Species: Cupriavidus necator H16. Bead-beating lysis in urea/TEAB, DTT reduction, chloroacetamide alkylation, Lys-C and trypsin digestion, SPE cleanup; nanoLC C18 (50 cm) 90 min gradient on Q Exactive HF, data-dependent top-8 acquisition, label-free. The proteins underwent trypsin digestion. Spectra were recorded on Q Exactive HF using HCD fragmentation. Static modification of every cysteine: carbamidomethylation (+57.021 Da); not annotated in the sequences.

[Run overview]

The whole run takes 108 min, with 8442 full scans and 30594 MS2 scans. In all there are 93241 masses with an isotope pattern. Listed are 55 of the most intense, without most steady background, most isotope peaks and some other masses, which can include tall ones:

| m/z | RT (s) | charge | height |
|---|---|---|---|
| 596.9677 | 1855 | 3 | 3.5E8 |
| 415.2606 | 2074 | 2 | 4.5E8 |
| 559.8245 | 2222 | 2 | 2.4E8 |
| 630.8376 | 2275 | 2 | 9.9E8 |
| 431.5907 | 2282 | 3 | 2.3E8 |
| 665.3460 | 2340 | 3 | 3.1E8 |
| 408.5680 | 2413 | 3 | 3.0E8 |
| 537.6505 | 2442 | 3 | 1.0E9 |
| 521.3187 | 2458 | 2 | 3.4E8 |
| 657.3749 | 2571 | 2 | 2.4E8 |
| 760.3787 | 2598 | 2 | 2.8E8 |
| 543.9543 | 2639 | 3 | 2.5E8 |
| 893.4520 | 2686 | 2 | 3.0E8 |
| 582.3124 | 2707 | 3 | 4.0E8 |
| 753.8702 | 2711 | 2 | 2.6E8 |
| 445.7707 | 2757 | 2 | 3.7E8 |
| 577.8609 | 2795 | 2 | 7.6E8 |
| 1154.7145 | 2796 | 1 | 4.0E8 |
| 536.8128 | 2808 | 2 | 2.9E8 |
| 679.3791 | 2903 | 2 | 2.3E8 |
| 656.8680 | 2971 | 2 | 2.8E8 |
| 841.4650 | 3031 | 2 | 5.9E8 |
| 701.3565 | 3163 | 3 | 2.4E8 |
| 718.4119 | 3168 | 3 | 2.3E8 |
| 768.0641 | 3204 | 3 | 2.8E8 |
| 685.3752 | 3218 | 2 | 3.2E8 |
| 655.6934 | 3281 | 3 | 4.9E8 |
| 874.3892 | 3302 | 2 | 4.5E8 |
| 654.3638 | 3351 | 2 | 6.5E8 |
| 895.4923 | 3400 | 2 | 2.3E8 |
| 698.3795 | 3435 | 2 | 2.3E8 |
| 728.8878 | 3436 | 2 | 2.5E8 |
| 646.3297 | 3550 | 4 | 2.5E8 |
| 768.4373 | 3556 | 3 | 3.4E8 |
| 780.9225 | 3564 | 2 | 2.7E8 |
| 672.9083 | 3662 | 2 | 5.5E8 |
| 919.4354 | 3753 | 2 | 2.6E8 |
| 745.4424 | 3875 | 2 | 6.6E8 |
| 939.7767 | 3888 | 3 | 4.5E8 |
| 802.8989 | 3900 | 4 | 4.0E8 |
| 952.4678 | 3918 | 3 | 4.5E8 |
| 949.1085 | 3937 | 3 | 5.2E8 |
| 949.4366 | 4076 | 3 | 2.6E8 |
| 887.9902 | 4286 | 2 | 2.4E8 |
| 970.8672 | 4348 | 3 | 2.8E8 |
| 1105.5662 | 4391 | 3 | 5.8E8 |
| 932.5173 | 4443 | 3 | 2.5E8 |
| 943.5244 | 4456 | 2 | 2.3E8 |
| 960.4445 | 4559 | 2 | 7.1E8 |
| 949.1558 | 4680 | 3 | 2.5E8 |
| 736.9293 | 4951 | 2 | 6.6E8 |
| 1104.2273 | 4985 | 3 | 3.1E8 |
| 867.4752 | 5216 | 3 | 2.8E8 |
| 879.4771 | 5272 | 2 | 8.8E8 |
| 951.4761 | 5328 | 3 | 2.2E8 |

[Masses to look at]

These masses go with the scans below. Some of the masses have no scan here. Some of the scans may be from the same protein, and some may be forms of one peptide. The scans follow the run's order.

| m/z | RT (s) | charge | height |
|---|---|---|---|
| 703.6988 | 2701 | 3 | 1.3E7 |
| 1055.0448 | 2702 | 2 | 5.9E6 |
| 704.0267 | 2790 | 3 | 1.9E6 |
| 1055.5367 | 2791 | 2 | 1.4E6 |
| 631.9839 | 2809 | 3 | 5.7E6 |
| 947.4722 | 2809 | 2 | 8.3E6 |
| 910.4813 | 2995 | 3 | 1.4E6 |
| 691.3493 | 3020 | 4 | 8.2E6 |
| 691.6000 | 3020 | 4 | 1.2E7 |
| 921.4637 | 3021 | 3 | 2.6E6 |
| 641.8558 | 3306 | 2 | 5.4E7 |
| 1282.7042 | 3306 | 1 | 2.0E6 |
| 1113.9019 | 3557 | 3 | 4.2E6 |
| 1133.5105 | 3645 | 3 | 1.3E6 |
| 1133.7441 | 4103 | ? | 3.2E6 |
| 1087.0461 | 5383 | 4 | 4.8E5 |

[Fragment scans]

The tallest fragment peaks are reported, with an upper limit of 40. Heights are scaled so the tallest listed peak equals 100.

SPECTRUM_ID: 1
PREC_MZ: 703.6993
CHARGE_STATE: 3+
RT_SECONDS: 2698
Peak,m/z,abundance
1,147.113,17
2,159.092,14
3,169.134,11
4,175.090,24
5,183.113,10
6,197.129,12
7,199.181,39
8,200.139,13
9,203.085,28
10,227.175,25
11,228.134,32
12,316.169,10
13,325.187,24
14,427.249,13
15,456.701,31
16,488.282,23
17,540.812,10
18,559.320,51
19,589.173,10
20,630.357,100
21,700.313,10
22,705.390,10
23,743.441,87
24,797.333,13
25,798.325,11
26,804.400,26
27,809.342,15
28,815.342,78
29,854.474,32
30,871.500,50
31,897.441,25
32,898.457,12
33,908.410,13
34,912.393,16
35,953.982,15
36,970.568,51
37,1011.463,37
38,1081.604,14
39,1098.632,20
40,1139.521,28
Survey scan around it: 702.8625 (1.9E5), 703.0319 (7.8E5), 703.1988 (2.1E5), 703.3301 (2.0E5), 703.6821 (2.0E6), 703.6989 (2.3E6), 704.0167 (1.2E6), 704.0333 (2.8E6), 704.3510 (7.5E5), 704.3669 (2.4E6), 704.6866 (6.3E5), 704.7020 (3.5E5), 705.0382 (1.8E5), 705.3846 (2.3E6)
First choice: LLEDNDDPVQVQLAANQVK
Match probability: 0.99
Alternative assignments: none close
Peaks accounted for: 147.113 [y(1)], 169.134 [int PV-CO], 197.129 [int PV], 199.181 [a(2)], 200.139 [int VQ-CO], 227.175 [b(2)], 228.134 [int VQ], 325.187 [int PVQ], 488.282 [y(4)], 559.320 [y(5)], 630.357 [y(6)], 700.313 [b(6)], 705.390 [y(13)²⁺], 743.441 [y(7)], 797.333 [b(7)-H2O], 815.342 [b(7)], 854.474 [y(8)-NH3], 871.500 [y(8)], 912.393 [b(8)], 970.568 [y(9)], 1011.463 [b(9)], 1081.604 [y(10)-NH3], 1098.632 [y(10)], 1139.521 [b(10)]

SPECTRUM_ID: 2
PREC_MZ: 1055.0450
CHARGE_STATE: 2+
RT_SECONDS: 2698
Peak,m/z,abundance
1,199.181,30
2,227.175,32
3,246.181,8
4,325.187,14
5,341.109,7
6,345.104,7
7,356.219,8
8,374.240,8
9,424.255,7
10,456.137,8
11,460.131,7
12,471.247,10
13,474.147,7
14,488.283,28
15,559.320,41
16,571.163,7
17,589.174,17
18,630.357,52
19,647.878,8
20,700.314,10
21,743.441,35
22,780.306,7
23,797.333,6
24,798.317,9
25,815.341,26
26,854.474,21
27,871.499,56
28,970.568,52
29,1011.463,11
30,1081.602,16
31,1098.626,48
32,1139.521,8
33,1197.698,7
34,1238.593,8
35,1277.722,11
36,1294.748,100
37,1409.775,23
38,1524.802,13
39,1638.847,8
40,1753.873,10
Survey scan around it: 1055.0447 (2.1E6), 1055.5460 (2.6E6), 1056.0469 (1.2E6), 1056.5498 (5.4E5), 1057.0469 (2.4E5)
The same neutral mass as scan 1, in a different charge state and at about the same time. The peaks in common include scan 1's b(10), y(4), y(5), y(6), y(7), y(8), y(9) and y(10).
First choice: LLEDNDDPVQVQLAANQVK
Match probability: 0.99
Alternative assignments: none close
Peaks accounted for: 199.181 [a(2)], 227.175 [b(2)], 246.181 [y(2)], 325.187 [int PVQ], 345.104 [int DND], 356.219 [b(3)], 374.240 [y(3)], 424.255 [int PVQV], 460.131 [int DNDD], 471.247 [b(4)], 474.147 [int EDND], 488.283 [y(4)], 559.320 [y(5)], 630.357 [y(6)], 647.878 [y(12)²⁺], 700.314 [b(6)], 743.441 [y(7)], 797.333 [b(7)-H2O], 798.317 [b(7)-NH3], 815.341 [b(7)], 854.474 [y(8)-NH3], 871.499 [y(8)], 970.568 [y(9)], 1011.463 [b(9)], 1081.602 [y(10)-NH3], 1098.626 [y(10)], 1139.521 [b(10)], 1197.698 [y(11)], 1238.593 [b(11)], 1277.722 [y(12)-NH3], 1294.748 [y(12)], 1409.775 [y(13)], 1524.802 [y(14)], 1638.847 [y(15)], 1753.873 [y(16)]

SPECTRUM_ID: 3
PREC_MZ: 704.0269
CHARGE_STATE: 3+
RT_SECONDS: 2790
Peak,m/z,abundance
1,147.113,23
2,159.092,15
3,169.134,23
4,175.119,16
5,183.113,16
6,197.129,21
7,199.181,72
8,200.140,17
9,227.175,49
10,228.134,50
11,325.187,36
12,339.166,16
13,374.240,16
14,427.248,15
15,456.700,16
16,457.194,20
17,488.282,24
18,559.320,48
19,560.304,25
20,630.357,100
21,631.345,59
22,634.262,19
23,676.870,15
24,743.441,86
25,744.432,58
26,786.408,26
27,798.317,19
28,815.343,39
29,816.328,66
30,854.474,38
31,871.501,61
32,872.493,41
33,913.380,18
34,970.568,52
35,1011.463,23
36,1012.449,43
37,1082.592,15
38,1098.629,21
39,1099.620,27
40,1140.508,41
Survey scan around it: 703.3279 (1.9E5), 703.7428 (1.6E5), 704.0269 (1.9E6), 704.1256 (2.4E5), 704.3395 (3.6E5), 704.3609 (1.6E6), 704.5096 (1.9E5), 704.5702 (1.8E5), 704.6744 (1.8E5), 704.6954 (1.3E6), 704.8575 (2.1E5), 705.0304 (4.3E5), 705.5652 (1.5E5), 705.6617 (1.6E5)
Relative to scan 1, the neutral mass is about 0.98 Da heavier. The peaks in common include that scan's y(1), y(4), y(5), y(6), y(7), y(8), y(9) and y(10). Shifted by that mass: scan 1's b(7) to 816.328, b(8) to 913.380, b(9) to 1012.449, b(10) to 1140.508.
First choice: LLEDN(+0.98)DDPVQVQLAANQVK
Match probability: 0.90
Alternative assignments: none close
Peaks accounted for: 147.113 [y(1)], 169.134 [int PV-CO], 197.129 [int PV], 199.181 [a(2)], 200.140 [int VQ-CO], 227.175 [b(2)], 228.134 [int VQ], 325.187 [int PVQ], 374.240 [y(3)], 488.282 [y(4)], 559.320 [y(5)], 630.357 [y(6)], 743.441 [y(7)], 798.317 [b(7)-H2O], 816.328 [b(7)], 854.474 [y(8)-NH3], 871.501 [y(8)], 913.380 [b(8)], 970.568 [y(9)], 1012.449 [b(9)], 1098.629 [y(10)], 1140.508 [b(10)]

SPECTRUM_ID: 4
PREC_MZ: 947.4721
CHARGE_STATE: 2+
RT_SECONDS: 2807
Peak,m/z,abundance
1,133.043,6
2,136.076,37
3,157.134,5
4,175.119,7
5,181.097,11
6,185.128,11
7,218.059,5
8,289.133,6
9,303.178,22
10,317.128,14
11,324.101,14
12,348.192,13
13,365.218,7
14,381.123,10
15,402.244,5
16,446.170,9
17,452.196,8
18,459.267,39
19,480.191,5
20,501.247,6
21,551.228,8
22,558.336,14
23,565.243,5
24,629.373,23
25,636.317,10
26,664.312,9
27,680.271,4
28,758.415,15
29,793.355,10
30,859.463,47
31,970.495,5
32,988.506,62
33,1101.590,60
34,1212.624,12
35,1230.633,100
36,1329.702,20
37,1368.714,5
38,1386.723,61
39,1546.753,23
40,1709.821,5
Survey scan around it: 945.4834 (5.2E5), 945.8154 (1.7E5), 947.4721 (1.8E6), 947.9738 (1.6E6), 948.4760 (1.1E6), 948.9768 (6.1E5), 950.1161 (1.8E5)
First choice: LAYCGVELETEAVGVGAR
Match probability: 0.99
Alternative assignments: none close
Peaks accounted for: 133.043 [imm C(cam)], 136.076 [imm Y], 157.134 [a(2)], 175.119 [y(1)], 185.128 [b(2)], 218.059 [int CG], 303.178 [y(3)], 317.128 [int CGV], 324.101 [int YC], 348.192 [b(3)], 381.123 [int YCG], 402.244 [y(4)], 446.170 [int CGVE], 459.267 [y(5)], 480.191 [int YCGV], 558.336 [y(6)], 565.243 [b(5)], 629.373 [y(7)], 636.317 [a(6)], 664.312 [b(6)], 758.415 [y(8)], 793.355 [b(7)], 859.463 [y(9)], 970.495 [y(10)-H2O], 988.506 [y(10)], 1101.590 [y(11)], 1212.624 [y(12)-H2O], 1230.633 [y(12)], 1329.702 [y(13)], 1368.714 [y(14)-H2O], 1386.723 [y(14)], 1546.753 [y(15)], 1709.821 [y(16)]

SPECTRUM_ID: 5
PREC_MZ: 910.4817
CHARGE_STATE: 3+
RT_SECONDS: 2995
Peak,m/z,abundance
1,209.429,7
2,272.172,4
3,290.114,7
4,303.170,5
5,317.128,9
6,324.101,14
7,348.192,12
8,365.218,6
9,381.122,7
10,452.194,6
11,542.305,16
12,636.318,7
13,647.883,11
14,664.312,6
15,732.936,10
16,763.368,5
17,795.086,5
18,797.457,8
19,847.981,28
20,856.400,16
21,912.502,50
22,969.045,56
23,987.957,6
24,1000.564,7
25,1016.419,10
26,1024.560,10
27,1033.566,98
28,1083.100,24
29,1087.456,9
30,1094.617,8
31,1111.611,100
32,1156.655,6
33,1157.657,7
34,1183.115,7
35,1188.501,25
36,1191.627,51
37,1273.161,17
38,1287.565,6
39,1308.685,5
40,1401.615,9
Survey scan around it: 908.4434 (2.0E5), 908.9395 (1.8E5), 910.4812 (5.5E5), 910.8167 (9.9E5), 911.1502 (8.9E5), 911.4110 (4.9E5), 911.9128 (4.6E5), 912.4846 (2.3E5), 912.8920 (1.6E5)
First choice: LAYCGVELETEAVGVGARQEVIIPR
Match probability: 0.99
Alternative assignments: none close
Peaks accounted for: 272.172 [y(2)], 317.128 [int CGV], 324.101 [int YC], 348.192 [b(3)], 381.122 [int YCG], 636.318 [a(6)], 647.883 [y(12)²⁺], 664.312 [b(6)], 732.936 [y(14)²⁺], 797.457 [y(15)²⁺], 847.981 [y(16)²⁺], 912.502 [y(17)²⁺], 969.045 [y(18)²⁺], 1024.560 [y(19)-H2O²⁺], 1033.566 [y(19)²⁺], 1083.100 [y(20)²⁺], 1111.611 [y(21)²⁺], 1183.115 [y(22)-NH3²⁺], 1191.627 [y(22)²⁺], 1273.161 [y(23)²⁺], 1308.685 [y(24)²⁺]

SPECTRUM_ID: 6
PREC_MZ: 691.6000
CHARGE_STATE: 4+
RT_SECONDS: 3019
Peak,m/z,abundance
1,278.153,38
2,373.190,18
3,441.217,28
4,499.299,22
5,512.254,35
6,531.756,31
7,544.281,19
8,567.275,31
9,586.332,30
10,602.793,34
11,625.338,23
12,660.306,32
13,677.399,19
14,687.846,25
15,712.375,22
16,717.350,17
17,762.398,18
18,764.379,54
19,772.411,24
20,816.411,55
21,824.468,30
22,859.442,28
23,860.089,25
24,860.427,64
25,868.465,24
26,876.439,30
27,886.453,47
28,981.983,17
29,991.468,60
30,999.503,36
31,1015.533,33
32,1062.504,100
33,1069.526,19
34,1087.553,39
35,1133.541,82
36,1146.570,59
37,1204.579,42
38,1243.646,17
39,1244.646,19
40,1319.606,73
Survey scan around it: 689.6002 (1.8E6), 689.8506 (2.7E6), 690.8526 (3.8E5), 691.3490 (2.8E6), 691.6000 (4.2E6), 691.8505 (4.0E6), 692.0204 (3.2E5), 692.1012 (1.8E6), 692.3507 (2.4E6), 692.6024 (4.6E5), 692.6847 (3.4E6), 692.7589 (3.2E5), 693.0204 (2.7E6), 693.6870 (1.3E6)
First choice: LAMGVGALRQDAFLDAAADNHLAYMK selected as M+1
Match probability: 0.99
Alternative assignments: none close
Peaks accounted for: 278.153 [y(2)], 373.190 [b(4)], 441.217 [y(3)], 512.254 [y(4)], 531.756 [y(9)²⁺], 567.275 [y(10)²⁺], 602.793 [y(11)²⁺], 625.338 [y(5)], 660.306 [y(12)²⁺], 762.398 [y(6)], 764.379 [y(21)³⁺], 816.411 [y(23)³⁺], 860.089 [y(24)³⁺], 860.427 [y(24)³⁺+i], 876.439 [y(7)], 991.468 [y(8)], 1062.504 [y(9)], 1069.526 [b(21)²⁺], 1133.541 [y(10)], 1204.579 [y(11)], 1319.606 [y(12)]

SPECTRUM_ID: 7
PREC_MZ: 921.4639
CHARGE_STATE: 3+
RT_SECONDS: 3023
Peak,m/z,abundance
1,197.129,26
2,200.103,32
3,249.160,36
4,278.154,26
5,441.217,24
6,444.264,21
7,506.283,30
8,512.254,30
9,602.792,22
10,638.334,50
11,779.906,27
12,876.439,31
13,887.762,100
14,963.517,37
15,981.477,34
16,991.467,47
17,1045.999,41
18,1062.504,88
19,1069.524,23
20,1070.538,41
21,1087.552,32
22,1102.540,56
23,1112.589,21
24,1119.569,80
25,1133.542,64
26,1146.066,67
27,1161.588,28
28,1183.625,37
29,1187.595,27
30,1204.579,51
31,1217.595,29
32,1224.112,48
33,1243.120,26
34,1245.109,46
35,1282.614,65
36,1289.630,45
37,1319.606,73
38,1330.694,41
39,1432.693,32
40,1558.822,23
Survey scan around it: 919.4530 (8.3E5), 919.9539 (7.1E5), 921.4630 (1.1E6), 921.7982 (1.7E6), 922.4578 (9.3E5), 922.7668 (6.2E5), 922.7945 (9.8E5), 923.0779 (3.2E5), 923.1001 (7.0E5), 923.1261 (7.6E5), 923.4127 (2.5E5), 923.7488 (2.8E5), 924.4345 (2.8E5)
First choice: LAMGVGALRQDAFLDAAADNHLAYMK
Match probability: 0.99
Alternative assignments: none close
Peaks accounted for: 278.154 [y(2)], 441.217 [y(3)], 512.254 [y(4)], 602.792 [y(11)²⁺], 779.906 [b(15)²⁺], 876.439 [y(7)], 991.467 [y(8)], 1062.504 [y(9)], 1069.524 [b(21)²⁺], 1112.589 [b(11)], 1133.542 [y(10)], 1146.066 [y(21)²⁺], 1161.588 [b(23)²⁺], 1183.625 [b(12)], 1204.579 [y(11)], 1224.112 [y(23)²⁺], 1243.120 [b(24)²⁺], 1289.630 [y(24)²⁺], 1319.606 [y(12)], 1330.694 [b(13)], 1432.693 [y(13)]

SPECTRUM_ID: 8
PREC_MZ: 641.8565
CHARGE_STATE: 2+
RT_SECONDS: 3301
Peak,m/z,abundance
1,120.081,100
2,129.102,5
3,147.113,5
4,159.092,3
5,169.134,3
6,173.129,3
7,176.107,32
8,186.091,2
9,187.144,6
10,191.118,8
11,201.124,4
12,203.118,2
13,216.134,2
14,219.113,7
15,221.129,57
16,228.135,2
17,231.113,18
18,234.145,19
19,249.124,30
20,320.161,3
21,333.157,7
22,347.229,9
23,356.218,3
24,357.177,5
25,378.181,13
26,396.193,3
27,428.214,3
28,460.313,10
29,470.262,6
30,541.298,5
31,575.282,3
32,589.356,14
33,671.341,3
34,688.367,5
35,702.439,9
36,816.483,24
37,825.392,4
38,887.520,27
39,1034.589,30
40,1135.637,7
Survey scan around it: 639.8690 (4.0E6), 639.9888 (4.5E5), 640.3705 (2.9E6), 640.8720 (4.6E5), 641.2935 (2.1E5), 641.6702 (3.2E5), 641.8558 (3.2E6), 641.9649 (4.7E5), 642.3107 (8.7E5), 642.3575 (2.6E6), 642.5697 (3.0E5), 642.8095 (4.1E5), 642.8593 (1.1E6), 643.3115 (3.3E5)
First choice: FTFANIELISK
Match probability: 0.99
Alternative assignments: none close
Peaks accounted for: 120.081 [imm F], 129.102 [y(1)-H2O], 147.113 [y(1)], 173.129 [int IS-CO], 191.118 [int FA-CO], 201.124 [int IS], 216.134 [y(2)-H2O], 219.113 [int FA], 221.129 [a(2)], 228.135 [int NI], 231.113 [b(2)-H2O], 234.145 [y(2)], 249.124 [b(2)], 320.161 [int TFA], 333.157 [int FAN], 347.229 [y(3)], 356.218 [int IEL], 357.177 [int NIE], 378.181 [b(3)-H2O], 396.193 [b(3)], 428.214 [int ANIE], 460.313 [y(4)], 470.262 [int NIEL], 589.356 [y(5)], 702.439 [y(6)], 816.483 [y(7)], 887.520 [y(8)], 1034.589 [y(9)], 1135.637 [y(10)]

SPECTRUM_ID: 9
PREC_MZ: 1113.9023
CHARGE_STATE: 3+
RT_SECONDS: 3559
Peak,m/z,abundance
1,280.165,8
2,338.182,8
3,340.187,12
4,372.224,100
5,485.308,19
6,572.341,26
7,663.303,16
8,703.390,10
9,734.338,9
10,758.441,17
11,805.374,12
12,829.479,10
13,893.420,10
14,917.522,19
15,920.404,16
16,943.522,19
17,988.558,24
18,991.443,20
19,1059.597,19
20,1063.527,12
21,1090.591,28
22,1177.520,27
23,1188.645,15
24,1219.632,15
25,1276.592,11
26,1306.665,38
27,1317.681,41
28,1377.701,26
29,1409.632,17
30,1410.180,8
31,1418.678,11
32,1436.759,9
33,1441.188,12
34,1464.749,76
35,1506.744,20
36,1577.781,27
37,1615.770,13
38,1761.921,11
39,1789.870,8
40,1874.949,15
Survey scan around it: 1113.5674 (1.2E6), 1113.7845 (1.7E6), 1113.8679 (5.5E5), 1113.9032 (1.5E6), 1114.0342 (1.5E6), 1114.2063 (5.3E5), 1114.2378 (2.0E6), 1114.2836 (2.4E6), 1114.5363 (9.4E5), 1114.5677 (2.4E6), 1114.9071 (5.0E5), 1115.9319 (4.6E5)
First choice: SRFALQTLAAEEFPTVAEASEFNASVSLPQK selected as M+1
Match probability: 0.99
Alternative assignments: none close
Peaks accounted for: 372.224 [y(3)], 485.308 [y(4)], 572.341 [y(5)], 703.390 [b(6)], 758.441 [y(7)], 829.479 [y(8)], 917.522 [b(8)], 943.522 [y(9)], 988.558 [b(9)], 1059.597 [b(10)], 1090.591 [y(10)], 1188.645 [b(11)], 1219.632 [y(11)], 1306.665 [y(12)], 1317.681 [b(12)], 1377.701 [y(13)], 1436.759 [a(13)], 1464.749 [b(13)], 1506.744 [y(14)], 1577.781 [y(15)], 1761.921 [b(16)], 1874.949 [y(18)]

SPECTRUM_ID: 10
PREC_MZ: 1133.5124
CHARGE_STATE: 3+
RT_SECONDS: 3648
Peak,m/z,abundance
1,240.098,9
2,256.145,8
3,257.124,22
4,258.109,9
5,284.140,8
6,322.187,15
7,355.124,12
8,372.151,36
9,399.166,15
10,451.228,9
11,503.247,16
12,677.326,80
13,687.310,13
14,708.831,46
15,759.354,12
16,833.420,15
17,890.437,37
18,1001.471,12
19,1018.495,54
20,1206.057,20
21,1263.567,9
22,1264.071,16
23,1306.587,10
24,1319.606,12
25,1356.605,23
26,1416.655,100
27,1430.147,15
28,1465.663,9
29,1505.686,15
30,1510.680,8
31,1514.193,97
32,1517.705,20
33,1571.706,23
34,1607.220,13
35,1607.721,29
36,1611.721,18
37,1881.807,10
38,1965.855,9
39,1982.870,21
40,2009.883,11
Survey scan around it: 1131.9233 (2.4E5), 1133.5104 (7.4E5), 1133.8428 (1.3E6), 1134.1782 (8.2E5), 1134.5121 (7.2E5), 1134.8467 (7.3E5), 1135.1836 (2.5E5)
First choice: NAADPAFWDERFEQGFTPWDQGGVPEEFR
Match probability: 0.99
Alternative assignments: none close
Peaks accounted for: 240.098 [b(3)-NH3], 256.145 [int PW-CO], 257.124 [b(3)], 258.109 [int EQ], 284.140 [int PW], 322.187 [y(2)], 355.124 [b(4)-NH3], 372.151 [b(4)], 399.166 [int PWD], 451.228 [y(3)], 677.326 [y(5)], 687.310 [b(7)], 708.831 [y(12)²⁺], 759.354 [y(13)²⁺], 833.420 [y(7)], 890.437 [y(8)], 1001.471 [y(9)-NH3], 1018.495 [y(9)], 1206.057 [y(20)²⁺], 1263.567 [y(21)²⁺], 1264.071 [y(21)²⁺+i], 1319.606 [y(11)], 1356.605 [y(22)²⁺], 1416.655 [y(12)], 1430.147 [y(23)²⁺], 1465.663 [y(24)²⁺], 1505.686 [y(25)-NH3²⁺], 1514.193 [y(25)²⁺], 1517.705 [y(13)], 1571.706 [y(26)²⁺], 1607.220 [y(27)²⁺], 1607.721 [y(27)²⁺+i], 1881.807 [b(16)], 1965.855 [b(17)-NH3], 1982.870 [b(17)]

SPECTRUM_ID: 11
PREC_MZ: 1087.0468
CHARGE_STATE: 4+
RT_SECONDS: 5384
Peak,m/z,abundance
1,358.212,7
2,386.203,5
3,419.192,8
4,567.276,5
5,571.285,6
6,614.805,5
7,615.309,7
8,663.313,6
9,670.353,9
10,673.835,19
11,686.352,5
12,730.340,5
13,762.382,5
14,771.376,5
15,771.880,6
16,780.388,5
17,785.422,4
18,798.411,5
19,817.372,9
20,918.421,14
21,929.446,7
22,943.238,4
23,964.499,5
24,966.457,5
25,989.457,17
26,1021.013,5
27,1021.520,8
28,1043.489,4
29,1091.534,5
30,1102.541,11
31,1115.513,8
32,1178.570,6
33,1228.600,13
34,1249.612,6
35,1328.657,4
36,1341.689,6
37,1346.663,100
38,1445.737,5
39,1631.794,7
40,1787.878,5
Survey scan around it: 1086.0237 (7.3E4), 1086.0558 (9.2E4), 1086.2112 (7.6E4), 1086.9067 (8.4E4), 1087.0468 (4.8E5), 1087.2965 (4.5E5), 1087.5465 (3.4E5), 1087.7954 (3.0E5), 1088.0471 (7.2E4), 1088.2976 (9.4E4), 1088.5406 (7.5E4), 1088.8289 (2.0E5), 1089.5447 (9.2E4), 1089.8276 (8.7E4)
First choice: none found

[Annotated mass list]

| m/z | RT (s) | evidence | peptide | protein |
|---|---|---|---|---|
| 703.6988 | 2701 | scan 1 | LLEDNDDPVQVQLAANQVK | dnaN |
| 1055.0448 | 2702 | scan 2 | LLEDNDDPVQVQLAANQVK | dnaN |
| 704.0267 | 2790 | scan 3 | LLEDN(+0.98)DDPVQVQLAANQVK | dnaN |
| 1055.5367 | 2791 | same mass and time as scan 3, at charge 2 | LLEDN(+0.98)DDPVQVQLAANQVK | dnaN |
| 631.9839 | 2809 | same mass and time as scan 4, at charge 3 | LAYCGVELETEAVGVGAR | dnaN |
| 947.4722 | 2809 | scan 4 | LAYCGVELETEAVGVGAR | dnaN |
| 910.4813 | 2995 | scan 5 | LAYCGVELETEAVGVGARQEVIIPR | dnaN |
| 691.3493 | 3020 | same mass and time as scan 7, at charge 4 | LAMGVGALRQDAFLDAAADNHLAYMK | PHG342 |
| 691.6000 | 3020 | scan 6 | LAMGVGALRQDAFLDAAADNHLAYMK selected as M+1 | PHG342 |
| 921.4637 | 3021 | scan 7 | LAMGVGALRQDAFLDAAADNHLAYMK | PHG342 |
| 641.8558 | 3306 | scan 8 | FTFANIELISK | dnaN |
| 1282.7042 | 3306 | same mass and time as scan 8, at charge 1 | FTFANIELISK | dnaN |
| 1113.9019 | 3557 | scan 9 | SRFALQTLAAEEFPTVAEASEFNASVSLPQK selected as M+1 | dnaN |
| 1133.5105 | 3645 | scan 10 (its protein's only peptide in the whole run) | NAADPAFWDERFEQGFTPWDQGGVPEEFR | Methyltransferase domain-containing protein (Q0KEH2) (rests on one peptide) |
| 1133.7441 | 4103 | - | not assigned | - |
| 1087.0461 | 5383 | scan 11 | not assigned | - |

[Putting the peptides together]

- Scans 1, 2, 3, 4, 5, 8 and 9: 5 peptides of Beta sliding clamp (dnaN, Q0KFR7). These scans cover residues 104-134, 178-202 and 211-240 of its 371 residues.